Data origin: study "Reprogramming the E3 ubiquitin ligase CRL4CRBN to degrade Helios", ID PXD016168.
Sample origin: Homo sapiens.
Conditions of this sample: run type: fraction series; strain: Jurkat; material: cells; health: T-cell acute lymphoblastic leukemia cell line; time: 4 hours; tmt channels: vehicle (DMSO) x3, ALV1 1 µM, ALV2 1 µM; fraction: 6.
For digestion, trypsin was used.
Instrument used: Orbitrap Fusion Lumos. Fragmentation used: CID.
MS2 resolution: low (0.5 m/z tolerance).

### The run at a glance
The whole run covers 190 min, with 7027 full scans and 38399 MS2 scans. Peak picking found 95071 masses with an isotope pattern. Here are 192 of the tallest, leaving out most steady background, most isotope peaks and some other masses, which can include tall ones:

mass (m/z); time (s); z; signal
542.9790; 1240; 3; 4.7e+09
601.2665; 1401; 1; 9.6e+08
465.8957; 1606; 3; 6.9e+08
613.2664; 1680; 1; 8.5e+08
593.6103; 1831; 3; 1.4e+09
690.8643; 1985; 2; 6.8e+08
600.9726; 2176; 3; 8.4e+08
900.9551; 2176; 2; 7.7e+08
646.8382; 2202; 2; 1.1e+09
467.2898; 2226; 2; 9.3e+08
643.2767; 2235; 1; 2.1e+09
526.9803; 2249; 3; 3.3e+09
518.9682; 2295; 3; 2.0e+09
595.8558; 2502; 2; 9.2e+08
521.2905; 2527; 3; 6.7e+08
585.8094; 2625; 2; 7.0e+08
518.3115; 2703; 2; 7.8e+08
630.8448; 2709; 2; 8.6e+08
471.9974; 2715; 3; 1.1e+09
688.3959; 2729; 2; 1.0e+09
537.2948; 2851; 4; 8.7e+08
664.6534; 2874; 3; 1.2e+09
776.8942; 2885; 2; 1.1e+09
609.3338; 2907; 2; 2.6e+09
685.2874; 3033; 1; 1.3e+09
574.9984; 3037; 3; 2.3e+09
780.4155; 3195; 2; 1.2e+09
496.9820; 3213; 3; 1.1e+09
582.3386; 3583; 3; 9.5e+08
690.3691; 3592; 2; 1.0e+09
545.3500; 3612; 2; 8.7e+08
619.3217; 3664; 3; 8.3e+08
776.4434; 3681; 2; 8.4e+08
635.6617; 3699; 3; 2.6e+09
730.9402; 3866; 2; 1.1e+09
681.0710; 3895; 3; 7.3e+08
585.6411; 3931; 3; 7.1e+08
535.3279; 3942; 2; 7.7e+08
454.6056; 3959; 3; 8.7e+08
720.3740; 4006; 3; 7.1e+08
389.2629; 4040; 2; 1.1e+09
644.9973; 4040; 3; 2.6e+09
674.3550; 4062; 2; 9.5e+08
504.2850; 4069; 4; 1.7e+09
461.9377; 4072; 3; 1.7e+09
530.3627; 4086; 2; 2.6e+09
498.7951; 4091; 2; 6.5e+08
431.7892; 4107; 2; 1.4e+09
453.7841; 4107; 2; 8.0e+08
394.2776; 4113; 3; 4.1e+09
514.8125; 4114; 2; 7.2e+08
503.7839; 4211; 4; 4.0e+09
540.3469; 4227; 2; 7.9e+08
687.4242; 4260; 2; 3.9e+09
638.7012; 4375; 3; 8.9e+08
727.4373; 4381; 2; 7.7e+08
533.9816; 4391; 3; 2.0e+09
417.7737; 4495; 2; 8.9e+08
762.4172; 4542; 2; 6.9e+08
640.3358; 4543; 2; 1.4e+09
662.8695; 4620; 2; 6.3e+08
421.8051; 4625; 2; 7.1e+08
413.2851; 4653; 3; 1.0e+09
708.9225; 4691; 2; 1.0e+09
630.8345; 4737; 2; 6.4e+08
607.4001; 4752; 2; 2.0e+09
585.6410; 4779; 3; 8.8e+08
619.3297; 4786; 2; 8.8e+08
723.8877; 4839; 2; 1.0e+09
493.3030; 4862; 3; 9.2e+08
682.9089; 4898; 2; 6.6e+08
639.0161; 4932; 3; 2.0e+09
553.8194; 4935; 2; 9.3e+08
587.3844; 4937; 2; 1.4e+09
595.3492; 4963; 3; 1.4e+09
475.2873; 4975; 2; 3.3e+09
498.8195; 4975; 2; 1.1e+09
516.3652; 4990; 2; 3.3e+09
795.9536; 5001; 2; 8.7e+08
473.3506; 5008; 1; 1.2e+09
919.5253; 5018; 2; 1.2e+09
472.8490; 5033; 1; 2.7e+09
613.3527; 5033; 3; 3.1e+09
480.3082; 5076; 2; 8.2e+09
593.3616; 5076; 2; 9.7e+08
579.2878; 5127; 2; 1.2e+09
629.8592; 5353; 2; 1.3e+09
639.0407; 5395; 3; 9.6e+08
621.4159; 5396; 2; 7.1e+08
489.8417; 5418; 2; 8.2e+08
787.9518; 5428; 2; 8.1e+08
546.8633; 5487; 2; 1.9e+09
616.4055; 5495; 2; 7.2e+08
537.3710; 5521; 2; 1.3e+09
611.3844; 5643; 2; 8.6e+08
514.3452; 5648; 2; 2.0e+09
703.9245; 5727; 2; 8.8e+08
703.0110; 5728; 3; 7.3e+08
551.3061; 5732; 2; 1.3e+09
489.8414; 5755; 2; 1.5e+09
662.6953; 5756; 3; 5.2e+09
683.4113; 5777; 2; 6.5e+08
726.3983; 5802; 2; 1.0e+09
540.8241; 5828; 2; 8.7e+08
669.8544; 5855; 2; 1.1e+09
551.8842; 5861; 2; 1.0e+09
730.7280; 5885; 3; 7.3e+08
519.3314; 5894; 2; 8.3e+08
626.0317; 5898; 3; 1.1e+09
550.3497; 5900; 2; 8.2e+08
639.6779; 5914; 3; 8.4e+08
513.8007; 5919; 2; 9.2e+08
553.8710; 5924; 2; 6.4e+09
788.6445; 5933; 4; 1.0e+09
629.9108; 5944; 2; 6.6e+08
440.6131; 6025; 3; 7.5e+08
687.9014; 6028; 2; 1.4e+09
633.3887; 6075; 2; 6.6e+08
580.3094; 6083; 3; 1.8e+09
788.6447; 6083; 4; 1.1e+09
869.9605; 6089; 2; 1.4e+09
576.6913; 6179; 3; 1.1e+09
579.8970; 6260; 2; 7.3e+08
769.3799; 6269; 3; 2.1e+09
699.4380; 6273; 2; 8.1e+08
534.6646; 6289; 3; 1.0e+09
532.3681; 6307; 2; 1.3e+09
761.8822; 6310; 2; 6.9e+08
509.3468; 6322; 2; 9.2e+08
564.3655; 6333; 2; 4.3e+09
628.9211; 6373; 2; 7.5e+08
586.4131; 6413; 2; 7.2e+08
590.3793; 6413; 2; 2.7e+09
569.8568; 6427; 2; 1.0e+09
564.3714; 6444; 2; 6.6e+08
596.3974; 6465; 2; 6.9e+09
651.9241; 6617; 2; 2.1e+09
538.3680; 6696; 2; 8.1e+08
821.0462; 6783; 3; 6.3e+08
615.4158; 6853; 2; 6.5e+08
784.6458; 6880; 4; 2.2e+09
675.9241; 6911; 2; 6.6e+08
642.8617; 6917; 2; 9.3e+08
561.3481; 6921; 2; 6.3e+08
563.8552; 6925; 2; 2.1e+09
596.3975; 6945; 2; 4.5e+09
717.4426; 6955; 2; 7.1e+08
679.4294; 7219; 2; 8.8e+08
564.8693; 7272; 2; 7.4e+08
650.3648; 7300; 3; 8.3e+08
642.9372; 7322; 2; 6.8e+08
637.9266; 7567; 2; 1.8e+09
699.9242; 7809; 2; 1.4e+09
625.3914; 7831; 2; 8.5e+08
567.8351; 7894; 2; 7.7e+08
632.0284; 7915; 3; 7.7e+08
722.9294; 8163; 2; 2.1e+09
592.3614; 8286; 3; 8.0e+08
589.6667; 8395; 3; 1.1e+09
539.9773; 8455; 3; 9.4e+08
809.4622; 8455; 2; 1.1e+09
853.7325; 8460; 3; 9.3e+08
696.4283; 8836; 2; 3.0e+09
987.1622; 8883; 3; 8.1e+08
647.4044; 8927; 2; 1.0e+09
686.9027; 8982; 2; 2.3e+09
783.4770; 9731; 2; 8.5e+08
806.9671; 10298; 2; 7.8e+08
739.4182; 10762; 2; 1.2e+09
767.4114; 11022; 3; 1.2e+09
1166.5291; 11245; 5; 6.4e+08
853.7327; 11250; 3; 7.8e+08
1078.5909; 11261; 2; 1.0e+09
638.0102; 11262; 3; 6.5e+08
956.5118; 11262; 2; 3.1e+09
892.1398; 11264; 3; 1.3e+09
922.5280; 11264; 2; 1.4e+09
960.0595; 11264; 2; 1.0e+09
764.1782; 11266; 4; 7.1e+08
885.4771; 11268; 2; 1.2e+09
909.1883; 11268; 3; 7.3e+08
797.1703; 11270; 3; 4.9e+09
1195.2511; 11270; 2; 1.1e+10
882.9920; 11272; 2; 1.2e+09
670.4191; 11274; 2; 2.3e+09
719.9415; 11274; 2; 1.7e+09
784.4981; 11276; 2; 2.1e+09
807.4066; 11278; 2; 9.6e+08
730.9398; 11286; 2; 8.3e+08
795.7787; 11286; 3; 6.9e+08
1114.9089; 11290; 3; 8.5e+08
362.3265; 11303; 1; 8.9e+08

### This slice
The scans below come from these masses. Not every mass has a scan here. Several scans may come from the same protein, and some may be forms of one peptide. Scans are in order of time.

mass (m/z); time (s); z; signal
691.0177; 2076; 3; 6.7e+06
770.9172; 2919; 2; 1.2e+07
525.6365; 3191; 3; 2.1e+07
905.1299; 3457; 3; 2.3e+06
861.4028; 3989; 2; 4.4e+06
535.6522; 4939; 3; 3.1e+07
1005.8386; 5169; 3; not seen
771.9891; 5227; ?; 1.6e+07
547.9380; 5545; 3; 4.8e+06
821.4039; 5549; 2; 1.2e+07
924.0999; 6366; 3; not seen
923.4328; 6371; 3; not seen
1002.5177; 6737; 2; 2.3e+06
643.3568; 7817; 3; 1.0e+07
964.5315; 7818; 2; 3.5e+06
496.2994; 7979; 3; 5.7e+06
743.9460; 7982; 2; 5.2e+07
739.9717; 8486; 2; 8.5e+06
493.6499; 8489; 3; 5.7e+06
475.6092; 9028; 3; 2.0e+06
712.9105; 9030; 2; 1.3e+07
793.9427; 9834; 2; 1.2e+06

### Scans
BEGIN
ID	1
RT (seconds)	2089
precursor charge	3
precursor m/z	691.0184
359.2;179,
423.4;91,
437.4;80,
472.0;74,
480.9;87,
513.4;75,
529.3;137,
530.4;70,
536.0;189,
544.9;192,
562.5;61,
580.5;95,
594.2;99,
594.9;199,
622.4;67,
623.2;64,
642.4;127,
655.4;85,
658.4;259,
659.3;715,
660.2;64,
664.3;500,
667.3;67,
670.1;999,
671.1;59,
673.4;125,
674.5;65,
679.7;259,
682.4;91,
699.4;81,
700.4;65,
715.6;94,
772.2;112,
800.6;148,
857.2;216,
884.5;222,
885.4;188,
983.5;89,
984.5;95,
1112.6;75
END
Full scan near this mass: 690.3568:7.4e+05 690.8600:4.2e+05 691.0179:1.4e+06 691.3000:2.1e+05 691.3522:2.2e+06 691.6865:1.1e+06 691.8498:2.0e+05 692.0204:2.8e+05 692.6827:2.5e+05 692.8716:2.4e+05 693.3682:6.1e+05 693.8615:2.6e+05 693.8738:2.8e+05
Fragment ions: y3 +PSR = 359.2, y5 +GI = 529.3, y6 +I = 642.4, y7 +G = 699.4, y9 +GQ = 884.5, y10 +V = 983.5, b3 +(tmt)-NMM(ox) = 622.4, b5++ +NH = 437.4, b6++ +S = 480.9, b7++ +Q = 544.9, b11++ = 715.6, b12++ +I = 772.2, b13++ +G = 800.6, b14++ +I = 857.2, y7-NH3 = 682.4, y13-H2O++ = 659.3, b8++ or a3 = 594.2
Assignment: (tmt)-NMM(ox)NHSQVGQGIGIPSR
Conf.: more likely than not
Other possibilities: (tmt)-NM(ox)MNHSQVGQGIGIPSR - less likely
These differ only in where the modification sits.
Protein: CCR4-NOT transcription complex subunit 2 (CNOT2, Q9NZN8)

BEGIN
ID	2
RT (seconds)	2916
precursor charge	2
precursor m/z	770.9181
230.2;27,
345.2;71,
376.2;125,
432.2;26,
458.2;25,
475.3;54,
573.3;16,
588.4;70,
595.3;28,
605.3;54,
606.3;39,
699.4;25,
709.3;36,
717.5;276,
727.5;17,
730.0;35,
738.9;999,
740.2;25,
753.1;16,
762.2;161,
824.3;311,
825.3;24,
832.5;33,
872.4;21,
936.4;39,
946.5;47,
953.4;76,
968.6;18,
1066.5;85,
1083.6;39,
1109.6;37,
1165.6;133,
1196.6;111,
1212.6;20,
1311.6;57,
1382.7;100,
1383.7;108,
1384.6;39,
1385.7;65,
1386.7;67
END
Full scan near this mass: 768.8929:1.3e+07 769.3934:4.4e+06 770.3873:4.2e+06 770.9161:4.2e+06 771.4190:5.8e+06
Fragment ions: y1 +K(tmt) = 376.2, y2 +V = 475.3, y3 +L = 588.4, y4 +E = 717.5, y5 +D = 832.5, y6 +N = 946.5, y7 +Y = 1109.6, y8 +S = 1196.6, b1 +(tmt)-D = 345.2, b2 +S = 432.2, b3 +Y = 595.3, b4 +N = 709.3, b5 +D = 824.3, b6 +E = 953.4, b7 +L = 1066.5, b8 +V = 1165.6, y2-NH3 = 458.2, y4-H2O = 699.4, b6-NH3 = 936.4, p-H2O++ = 762.2, b5 isotope = 825.3
Assignment: (tmt)-DSYNDELVK(tmt)
Conf.: almost certain
Protein: Caspase recruitment domain-containing protein 11 (CARD11, Q9BXL7)

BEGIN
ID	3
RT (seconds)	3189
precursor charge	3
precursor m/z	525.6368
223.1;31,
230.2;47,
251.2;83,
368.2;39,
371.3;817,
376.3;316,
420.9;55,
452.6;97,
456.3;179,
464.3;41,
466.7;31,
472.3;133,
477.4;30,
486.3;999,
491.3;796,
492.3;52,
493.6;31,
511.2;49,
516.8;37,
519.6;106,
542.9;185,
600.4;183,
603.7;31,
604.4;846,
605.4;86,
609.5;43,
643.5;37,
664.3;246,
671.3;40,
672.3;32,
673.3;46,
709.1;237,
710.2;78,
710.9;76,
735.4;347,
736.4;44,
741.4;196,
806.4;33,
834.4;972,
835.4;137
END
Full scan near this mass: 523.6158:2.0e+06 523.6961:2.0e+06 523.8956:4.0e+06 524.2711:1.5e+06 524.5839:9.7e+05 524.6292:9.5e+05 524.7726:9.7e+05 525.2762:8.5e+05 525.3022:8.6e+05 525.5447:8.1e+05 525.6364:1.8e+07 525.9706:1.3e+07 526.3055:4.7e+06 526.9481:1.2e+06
Fragment ions: y1 +K(tmt) = 376.3, y2 +D = 491.3, y3 +L = 604.4, y4 +H = 741.4, y5++ +V = 420.9, y6++ +A = 456.3, b2 +(tmt)-AY = 464.3, b4 +AE = 664.3, b5 +A = 735.4, b5++ = 368.2, b6 +V = 834.4, b7++ +H = 486.3, b8++ +L = 542.9, b9++ +D = 600.4, b7-H2O++ = 477.4, y8+++ or y4++ = 371.3, p-H2O+++ = 519.6, y2 isotope = 492.3, y3 isotope = 605.4, b5 isotope = 736.4, b6 isotope = 835.4
Assignment: (tmt)-AYAEAVHLDK(tmt)
Conf.: almost certain
Protein: BBSome complex member BBS4 (BBS4, Q96RK4)

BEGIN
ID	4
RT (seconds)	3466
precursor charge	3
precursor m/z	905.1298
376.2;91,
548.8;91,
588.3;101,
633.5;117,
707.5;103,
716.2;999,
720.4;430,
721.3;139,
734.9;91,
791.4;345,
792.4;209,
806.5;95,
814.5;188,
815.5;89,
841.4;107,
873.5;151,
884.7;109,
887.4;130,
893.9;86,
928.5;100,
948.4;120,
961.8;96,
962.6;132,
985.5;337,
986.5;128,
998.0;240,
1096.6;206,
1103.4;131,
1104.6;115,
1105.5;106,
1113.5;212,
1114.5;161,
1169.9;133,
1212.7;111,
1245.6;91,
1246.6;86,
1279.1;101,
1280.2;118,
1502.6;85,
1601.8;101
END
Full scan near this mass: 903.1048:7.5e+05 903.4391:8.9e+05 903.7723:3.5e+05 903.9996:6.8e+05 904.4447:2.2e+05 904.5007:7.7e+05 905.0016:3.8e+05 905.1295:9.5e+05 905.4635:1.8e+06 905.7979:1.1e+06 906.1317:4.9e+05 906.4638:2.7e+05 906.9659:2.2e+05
Fragment ions: y1 +K(tmt) = 376.2, y3 +QE = 633.5, y4 +S = 720.4, y5 +A = 791.4, y6 +H = 928.5, y7 +G = 985.5, y8 +Q = 1113.5, y9 +V = 1212.7, y12++ +NAA = 734.9, b6 = 814.5, b10 = 1245.6, b12++ +NA = 716.2, b16++ = 893.9, b17++ +H = 961.8, b21++ = 1169.9, b18++ or y17-H2O++ = 998.0, y4 isotope = 721.3, y5 isotope = 792.4, b6 isotope = 815.5, y7 isotope = 986.5, y8 isotope = 1114.5, b10 isotope = 1246.6
Assignment: (tmt)-AATNNLC(cam)EAANAAVQGHASQEK(tmt)
Conf.: almost certain
Protein: Talin-1 (TLN1, Q9Y490)

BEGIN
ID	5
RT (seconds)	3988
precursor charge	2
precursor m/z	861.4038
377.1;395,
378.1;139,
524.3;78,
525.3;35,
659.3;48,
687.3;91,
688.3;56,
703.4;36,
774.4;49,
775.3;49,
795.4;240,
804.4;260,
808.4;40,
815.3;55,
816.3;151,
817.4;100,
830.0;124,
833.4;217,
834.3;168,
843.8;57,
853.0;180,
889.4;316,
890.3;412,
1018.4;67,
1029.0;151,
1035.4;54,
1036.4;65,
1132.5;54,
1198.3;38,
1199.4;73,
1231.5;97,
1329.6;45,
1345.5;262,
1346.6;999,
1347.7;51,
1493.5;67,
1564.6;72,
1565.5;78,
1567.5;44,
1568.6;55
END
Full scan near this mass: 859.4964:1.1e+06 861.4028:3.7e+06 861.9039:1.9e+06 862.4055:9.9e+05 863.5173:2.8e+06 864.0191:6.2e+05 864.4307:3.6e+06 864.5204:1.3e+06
Fragment ions: y3 +SRD = 377.1, y7 = 833.4, y9 +SD = 1035.4, y10 +Y = 1198.3, b2 +(tmt)-FF = 524.3, b3 +Y = 687.3, b4 +S = 774.4, b5 +D = 889.4, b11++ = 795.4, y7-H2O = 815.3, y7-NH3 = 816.3, y9-NH3 = 1018.4, a3 = 659.3, y11 or b9 = 1345.5, y3 isotope = 378.1, b2 isotope = 525.3, y7-NH3 isotope = 817.4
Assignment: (tmt)-FFYSDQNVDSRD
Conf.: almost certain
Protein: Talin-1 (TLN1, Q9Y490) (or a close relative)

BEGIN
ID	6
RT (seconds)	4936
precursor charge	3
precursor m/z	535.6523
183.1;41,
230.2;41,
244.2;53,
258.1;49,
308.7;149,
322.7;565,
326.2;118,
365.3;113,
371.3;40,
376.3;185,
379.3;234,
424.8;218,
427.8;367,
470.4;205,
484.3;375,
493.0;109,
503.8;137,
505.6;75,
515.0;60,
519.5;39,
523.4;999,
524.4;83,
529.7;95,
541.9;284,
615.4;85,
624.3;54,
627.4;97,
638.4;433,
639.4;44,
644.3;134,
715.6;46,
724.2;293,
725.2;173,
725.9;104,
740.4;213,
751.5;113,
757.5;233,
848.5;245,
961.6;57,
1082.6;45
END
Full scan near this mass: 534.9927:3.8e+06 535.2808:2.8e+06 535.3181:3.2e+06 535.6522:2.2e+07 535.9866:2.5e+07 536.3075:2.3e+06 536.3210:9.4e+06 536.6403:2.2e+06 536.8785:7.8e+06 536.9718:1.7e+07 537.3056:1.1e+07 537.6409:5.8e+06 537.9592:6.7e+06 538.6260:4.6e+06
Fragment ions: y1 +K(tmt) = 376.3, y2 +F = 523.4, y3 +D = 638.4, y4 +L = 751.5, y5 +P = 848.5, y5++ = 424.8, y6 +I = 961.6, b2++ +(tmt)-RE = 258.1, b3 +E = 644.3, b3++ = 322.7, b4 +I = 757.5, b4++ = 379.3, b5++ +P = 427.8, b6++ +L = 484.3, b7 +D = 1082.6, b7++ = 541.9, b8++ +F = 615.4, b3-NH3 = 627.4, b4-NH3 = 740.4, p-H2O+++ = 529.7, y2 isotope = 524.4, y3 isotope = 639.4
Assignment: (tmt)-REEIPLDFK(tmt)
Conf.: almost certain
Protein: M-phase phosphoprotein 8 (MPHOSPH8, Q99549)

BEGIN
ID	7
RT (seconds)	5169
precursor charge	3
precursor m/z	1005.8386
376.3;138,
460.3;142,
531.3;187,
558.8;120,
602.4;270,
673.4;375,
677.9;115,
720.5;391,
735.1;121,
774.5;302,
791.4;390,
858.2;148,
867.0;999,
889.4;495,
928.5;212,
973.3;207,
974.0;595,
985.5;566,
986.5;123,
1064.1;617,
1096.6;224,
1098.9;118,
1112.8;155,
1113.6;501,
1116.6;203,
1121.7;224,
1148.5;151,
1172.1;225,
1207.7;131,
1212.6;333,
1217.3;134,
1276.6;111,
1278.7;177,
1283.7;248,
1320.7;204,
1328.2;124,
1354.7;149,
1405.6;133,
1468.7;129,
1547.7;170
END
Against scan 4, this peptide measures about 302.13 Da heavier. Shared peaks include that scan's y1, y4, y5, y6, y7, y8, y9 and y12++. Shifted by that mass, divided by the ion's charge: that scan's b6 to 1116.6 (b9 here), b10 to 1547.7 (b13 here), b12++ to 867.0 (b15++ here), b21++ to 1320.7 (b24++ here).
Fragment ions: y1 +K(tmt) = 376.3, y4 +SQE = 720.5, y5 +A = 791.4, y6 +H = 928.5, y7 +G = 985.5, y8 +Q = 1113.6, y9 +V = 1212.6, y10 +A = 1283.7, y11 +A = 1354.7, y11++ = 677.9, y12 +N = 1468.7, y12++ = 735.1, y18++ = 1064.1, y19++ +N(deam) = 1121.7, y20++ +T = 1172.1, y21++ +A = 1207.7, y23++ +AA = 1278.7, y24++ +V = 1328.2, b2 +(tmt)-MV = 460.3, b3 +A = 531.3, b4 +A = 602.4, b5 +A = 673.4, b7 +TN(deam) = 889.4, b9 +NL = 1116.6, b9++ = 558.8, b10 +C(cam) = 1276.6, b11 +E = 1405.6, b13 +AA = 1547.7, b15++ +NA = 867.0, b21++ = 1148.5, b24++ +SQE = 1320.7, y8-NH3 = 1096.6, b15-H2O++ = 858.2, b6 or b13++ = 774.5
Assignment: (tmt)-MVAAATN(deam)NLC(cam)EAANAAVQGHASQEK(tmt)
Conf.: highly likely
Protein: Talin-1 (TLN1, Q9Y490)

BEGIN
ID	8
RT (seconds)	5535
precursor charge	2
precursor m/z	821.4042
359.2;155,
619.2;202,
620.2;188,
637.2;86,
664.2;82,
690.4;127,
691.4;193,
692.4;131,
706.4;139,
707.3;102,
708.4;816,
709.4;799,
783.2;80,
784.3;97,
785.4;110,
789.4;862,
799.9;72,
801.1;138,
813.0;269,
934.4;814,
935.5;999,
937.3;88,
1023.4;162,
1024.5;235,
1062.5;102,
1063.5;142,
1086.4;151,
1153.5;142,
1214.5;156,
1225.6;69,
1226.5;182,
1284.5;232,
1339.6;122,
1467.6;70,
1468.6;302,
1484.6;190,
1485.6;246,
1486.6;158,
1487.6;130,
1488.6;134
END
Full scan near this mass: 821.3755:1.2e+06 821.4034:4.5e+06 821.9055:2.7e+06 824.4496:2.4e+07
Fragment ions: y5 = 708.4, y8 +SID = 1023.4, b1 +(tmt)-E = 359.2, b3 +ME = 619.2, b4 +S = 706.4, b6 +ID = 934.4, b7 +Q = 1062.5, b8 +Y = 1225.6, b10 +IE = 1467.6, y5-H2O = 690.4, y5-NH3 = 691.4
Assignment: (tmt)-EMESIDQYIER
Conf.: almost certain
Protein: Nucleolar and spindle-associated protein 1 (NUSAP1, Q9BXS6)

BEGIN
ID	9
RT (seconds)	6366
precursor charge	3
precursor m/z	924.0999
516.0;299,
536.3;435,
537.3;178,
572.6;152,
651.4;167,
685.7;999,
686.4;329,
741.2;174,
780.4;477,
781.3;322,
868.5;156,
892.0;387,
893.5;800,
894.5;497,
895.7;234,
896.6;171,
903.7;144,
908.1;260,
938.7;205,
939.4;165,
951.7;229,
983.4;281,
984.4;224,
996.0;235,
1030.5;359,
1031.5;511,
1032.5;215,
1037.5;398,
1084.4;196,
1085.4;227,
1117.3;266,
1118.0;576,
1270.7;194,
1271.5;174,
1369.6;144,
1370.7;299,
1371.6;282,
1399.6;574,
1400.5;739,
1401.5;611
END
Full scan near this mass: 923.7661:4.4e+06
Fragment ions: y2 +C(cam)K(tmt) = 536.3, y3 +D = 651.4, y4 +E = 780.4, y5 +L = 893.5, y6 +H = 1030.5, y6++ = 516.0, y7++ +I = 572.6, y9 +PE = 1369.6, y9++ = 685.7, b6 = 868.5, b7 +D = 983.4, b8 +T = 1084.4, b10 +WE = 1399.6, b14++ = 938.7, b17++ +LED = 1117.3, y2 isotope = 537.3, y5 isotope = 894.5, b7 isotope = 984.4
Assignment: (tmt)-GYTSDDDTWEPEIHLEDC(cam)K(tmt) selected as M+2
Conf.: almost certain
Protein: M-phase phosphoprotein 8 (MPHOSPH8, Q99549)

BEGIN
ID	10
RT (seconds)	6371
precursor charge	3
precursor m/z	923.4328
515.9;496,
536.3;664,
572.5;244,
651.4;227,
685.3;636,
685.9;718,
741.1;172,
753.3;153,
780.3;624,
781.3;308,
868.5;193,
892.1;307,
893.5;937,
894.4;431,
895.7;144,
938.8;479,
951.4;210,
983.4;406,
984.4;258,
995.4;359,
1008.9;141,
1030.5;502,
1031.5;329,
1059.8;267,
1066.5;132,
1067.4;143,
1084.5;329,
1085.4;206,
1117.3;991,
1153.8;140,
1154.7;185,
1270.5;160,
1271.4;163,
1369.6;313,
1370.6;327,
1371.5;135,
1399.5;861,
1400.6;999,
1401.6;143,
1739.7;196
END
Fragment ions: y2 +C(cam)K(tmt) = 536.3, y3 +D = 651.4, y4 +E = 780.3, y5 +L = 893.5, y6 +H = 1030.5, y6++ = 515.9, y7++ +I = 572.5, y9 +PE = 1369.6, y9++ = 685.3, y13++ = 951.4, y14++ +D = 1008.9, b5 = 753.3, b6 +D = 868.5, b7 +D = 983.4, b8 +T = 1084.5, b9 +W = 1270.5, b10 +E = 1399.5, b14++ = 938.8, b15++ +L = 995.4, b16++ +E = 1059.8, b17++ +D = 1117.3, y10-H2O++ = 741.1, b8-NH3 = 1067.4, b8-H2O or y15++ = 1066.5, y4 isotope = 781.3, y5 isotope = 894.4, b7 isotope = 984.4, y6 isotope = 1031.5, b8 isotope = 1085.4, y9 isotope = 1370.6
Assignment: (tmt)-GYTSDDDTWEPEIHLEDC(cam)K(tmt)
Conf.: almost certain
Protein: M-phase phosphoprotein 8 (MPHOSPH8, Q99549)

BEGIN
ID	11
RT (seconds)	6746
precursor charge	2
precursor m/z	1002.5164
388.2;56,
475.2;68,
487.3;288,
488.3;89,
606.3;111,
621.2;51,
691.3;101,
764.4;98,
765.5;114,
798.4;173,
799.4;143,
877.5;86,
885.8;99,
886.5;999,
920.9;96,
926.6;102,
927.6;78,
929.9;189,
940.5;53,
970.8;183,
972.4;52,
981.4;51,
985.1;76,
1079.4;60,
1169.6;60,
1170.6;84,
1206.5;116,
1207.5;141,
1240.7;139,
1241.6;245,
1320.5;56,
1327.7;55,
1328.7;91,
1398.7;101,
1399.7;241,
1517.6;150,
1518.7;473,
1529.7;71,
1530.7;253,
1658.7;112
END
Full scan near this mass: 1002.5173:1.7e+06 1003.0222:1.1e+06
Fragment ions: y4 = 475.2, y5 +M = 606.3, y7 +SA = 764.4, y11 = 1206.5, y14 +PTI = 1517.6, b2 +(tmt)-AS = 388.2, b3 +V = 487.3, b6 +PTI = 798.4, b7 +Q = 926.6, b9 +DQ = 1169.6, b10 +A = 1240.7, b11 +S = 1327.7, b12 +A = 1398.7, b13 +M = 1529.7, b3 isotope = 488.3, b7 isotope = 927.6
Assignment: (tmt)-ASVPTIQDQASAMQLSQ
Conf.: almost certain
Protein: Talin-1 (TLN1, Q9Y490)

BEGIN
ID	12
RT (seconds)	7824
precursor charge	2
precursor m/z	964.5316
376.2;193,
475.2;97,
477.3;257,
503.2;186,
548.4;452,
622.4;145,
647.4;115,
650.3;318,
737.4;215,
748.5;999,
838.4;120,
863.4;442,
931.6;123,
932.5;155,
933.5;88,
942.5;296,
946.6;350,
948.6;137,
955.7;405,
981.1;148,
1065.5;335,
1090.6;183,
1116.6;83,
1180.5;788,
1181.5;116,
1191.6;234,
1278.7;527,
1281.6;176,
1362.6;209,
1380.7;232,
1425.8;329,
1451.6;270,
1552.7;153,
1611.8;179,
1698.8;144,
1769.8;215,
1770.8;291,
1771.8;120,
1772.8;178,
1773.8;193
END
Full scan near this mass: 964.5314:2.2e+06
Fragment ions: y1 +K(tmt) = 376.2, y2 +T = 477.3, y3 +A = 548.4, y4 +V = 647.4, y5 +T = 748.5, y6 +D = 863.4, y8 +QV = 1090.6, y9 +T = 1191.6, y10 +S = 1278.7, y11 +F = 1425.8, y12 +W = 1611.8, b2 +(tmt)-SW = 503.2, b3 +F = 650.3, b4 +S = 737.4, b5 +T = 838.4, b7 +QV = 1065.5, b8 +D = 1180.5, b9 +T = 1281.6, b10 +V = 1380.7, b11 +A = 1451.6, b12 +T = 1552.7, b6-H2O = 948.6, b10-H2O = 1362.6, a2 = 475.2, a3 = 622.4, p-H2O++ = 955.7, b8 isotope = 1181.5
Assignment: (tmt)-SWFSTQVDTVATK(tmt)
Conf.: almost certain
Protein: Amino acid transporter heavy chain SLC3A2 (SLC3A2, P08195)

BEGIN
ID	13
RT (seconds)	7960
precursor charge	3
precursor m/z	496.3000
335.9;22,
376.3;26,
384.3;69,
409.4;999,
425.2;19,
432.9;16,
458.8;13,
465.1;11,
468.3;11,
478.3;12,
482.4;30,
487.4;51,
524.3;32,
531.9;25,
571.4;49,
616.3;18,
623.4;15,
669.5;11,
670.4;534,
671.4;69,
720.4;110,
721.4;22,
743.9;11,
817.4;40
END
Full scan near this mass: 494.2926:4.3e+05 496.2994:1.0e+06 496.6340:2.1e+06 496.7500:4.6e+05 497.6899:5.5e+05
Fragment ions: y4 = 524.3, y5 +V = 623.4, y6 +P = 720.4, y7 +P = 817.4, y7++ = 409.4, b3 +(tmt)-VLE = 571.4, b4 +V = 670.4, b5++ +P = 384.3, b7++ +PV = 482.4, b8++ +V = 531.9, b4 isotope = 671.4, y6 isotope = 721.4
Assignment: (tmt)-VLEVPPVVYSR
Conf.: almost certain
Protein: Isoform 2 of Cytosolic acyl coenzyme A thioester hydrolase (ACOT7, O00154-2) (or a close relative)

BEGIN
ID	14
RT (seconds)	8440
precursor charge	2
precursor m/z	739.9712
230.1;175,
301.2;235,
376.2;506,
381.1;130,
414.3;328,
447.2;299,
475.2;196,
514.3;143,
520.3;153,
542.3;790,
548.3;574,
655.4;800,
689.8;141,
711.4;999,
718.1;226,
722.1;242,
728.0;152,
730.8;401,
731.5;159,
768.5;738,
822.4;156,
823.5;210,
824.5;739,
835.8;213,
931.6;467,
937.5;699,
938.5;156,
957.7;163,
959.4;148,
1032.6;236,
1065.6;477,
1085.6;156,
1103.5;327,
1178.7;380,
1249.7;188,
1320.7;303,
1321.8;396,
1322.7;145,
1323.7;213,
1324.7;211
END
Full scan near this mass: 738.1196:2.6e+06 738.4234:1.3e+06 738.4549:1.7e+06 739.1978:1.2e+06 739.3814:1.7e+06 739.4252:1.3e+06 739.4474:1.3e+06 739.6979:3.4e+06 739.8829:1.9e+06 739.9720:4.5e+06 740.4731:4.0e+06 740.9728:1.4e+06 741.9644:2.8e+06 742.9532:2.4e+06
Fragment ions: y1 +K(tmt) = 376.2, y2 +A = 447.2, y3 +T = 548.3, y4 +Y = 711.4, y5 +L = 824.5, y6 +L = 937.5, y7 +Q = 1065.6, y8 +L = 1178.7, b1 +(tmt)-A = 301.2, b2 +L = 414.3, b3 +Q = 542.3, b4 +L = 655.4, b5 +L = 768.5, b6 +Y = 931.6, b7 +T = 1032.6, b8 +A = 1103.5, b8-H2O = 1085.6, a3 = 514.3, p-H2O++ = 730.8, y6 isotope = 938.5
Assignment: (tmt)-ALQLLYTAK(tmt)
Conf.: almost certain
Protein: Talin-1 (TLN1, Q9Y490)

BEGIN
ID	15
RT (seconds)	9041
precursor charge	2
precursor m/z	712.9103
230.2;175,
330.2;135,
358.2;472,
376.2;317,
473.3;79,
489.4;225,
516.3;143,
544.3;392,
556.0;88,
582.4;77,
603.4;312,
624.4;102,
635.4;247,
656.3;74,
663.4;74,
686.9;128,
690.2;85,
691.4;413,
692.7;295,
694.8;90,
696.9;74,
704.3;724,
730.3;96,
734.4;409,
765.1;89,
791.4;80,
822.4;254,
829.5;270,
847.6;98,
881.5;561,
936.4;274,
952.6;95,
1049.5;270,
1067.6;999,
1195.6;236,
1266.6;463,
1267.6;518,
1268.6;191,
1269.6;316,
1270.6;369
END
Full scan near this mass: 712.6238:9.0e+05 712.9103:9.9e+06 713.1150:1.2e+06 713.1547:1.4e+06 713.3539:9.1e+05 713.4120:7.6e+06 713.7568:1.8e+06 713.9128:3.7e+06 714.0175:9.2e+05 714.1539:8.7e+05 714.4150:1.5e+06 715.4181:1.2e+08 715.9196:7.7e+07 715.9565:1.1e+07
Fragment ions: y1 +K(tmt) = 376.2, y2 +L = 489.4, y3 +N = 603.4, y4 +M = 734.4, y5 +F = 881.5, y6 +W = 1067.6, b1 +(tmt)-Q = 358.2, b2 +W = 544.3, b3 +F = 691.4, b4 +M = 822.4, b5 +N = 936.4, b6 +L = 1049.5, a1 = 330.2, a2 = 516.3, a3 = 663.4, p-H2O++ = 704.3
Assignment: (tmt)-QWFMNLK(tmt)
Conf.: almost certain
Protein: PAX3- and PAX7-binding protein 1 (PAXBP1, Q9Y5B6)

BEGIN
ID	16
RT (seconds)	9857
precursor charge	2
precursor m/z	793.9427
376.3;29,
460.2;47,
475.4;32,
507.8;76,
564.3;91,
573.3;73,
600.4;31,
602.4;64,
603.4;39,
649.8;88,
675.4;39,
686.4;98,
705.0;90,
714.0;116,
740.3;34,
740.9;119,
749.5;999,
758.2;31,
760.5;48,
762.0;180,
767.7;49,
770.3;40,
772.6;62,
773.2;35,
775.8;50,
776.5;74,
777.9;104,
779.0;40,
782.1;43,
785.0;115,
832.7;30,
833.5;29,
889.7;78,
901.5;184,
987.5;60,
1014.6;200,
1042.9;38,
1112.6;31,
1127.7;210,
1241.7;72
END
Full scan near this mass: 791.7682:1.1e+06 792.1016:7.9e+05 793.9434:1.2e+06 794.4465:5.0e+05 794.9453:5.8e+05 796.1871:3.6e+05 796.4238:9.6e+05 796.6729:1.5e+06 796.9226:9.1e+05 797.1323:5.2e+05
Fragment ions: y5 = 460.2, y6 +L = 573.3, y7 +L = 686.4, b4 = 675.4, b6 +LL = 901.5, b7 +L = 1014.6, b8 +L = 1127.7, b9 +N = 1241.7, a5 = 760.5, p-H2O++ = 785.0
Assignment: (tmt)-C(cam)SPTLLLLNGQAA
Conf.: highly likely
Protein: Coatomer subunit epsilon (COPE, O14579)

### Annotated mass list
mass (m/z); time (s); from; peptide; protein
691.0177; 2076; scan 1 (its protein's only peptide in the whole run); (tmt)-NMM(ox)NHSQVGQGIGIPSR (site uncertain); CNOT2 (rests on one peptide)
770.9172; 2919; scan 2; (tmt)-DSYNDELVK(tmt); CARD11
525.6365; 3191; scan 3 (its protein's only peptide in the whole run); (tmt)-AYAEAVHLDK(tmt); BBS4 (rests on one peptide)
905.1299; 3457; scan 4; (tmt)-AATNNLC(cam)EAANAAVQGHASQEK(tmt); TLN1
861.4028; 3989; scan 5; (tmt)-FFYSDQNVDSRD; TLN1 (or a close relative)
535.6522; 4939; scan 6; (tmt)-REEIPLDFK(tmt); MPHOSPH8
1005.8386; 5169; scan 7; (tmt)-MVAAATN(deam)NLC(cam)EAANAAVQGHASQEK(tmt); TLN1
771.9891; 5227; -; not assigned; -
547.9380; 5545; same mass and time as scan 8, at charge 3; (tmt)-EMESIDQYIER; NUSAP1
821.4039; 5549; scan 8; (tmt)-EMESIDQYIER; NUSAP1
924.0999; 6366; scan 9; (tmt)-GYTSDDDTWEPEIHLEDC(cam)K(tmt) selected as M+2; MPHOSPH8
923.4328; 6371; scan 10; (tmt)-GYTSDDDTWEPEIHLEDC(cam)K(tmt); MPHOSPH8
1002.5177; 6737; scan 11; (tmt)-ASVPTIQDQASAMQLSQ; TLN1
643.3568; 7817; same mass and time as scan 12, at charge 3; (tmt)-SWFSTQVDTVATK(tmt); SLC3A2
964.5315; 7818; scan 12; (tmt)-SWFSTQVDTVATK(tmt); SLC3A2
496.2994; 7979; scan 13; (tmt)-VLEVPPVVYSR; ACOT7 (or a close relative)
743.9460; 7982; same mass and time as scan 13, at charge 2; (tmt)-VLEVPPVVYSR; ACOT7 (or a close relative)
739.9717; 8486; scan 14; (tmt)-ALQLLYTAK(tmt); TLN1
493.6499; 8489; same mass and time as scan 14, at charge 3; (tmt)-ALQLLYTAK(tmt); TLN1
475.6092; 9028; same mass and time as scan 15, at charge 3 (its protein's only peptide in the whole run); (tmt)-QWFMNLK(tmt); PAXBP1 (rests on one peptide)
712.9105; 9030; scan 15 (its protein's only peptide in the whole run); (tmt)-QWFMNLK(tmt); PAXBP1 (rests on one peptide)
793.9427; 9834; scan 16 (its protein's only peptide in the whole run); (tmt)-C(cam)SPTLLLLNGQAA; COPE (rests on one peptide)

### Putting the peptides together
- Scans 4, 5, 7, 11 and 14: 5 peptides of Talin-1 (TLN1, Q9Y490). These scans cover residues 197-208, 1006-1022, 1772-1780 and 2399-2423 of its 2541 residues. 1 of the peptides could also come from a close relative.
- Scans 6, 9 and 10: 2 peptides of M-phase phosphoprotein 8 (MPHOSPH8, Q99549). These scans cover residues 82-100 and 468-476 of its 860 residues.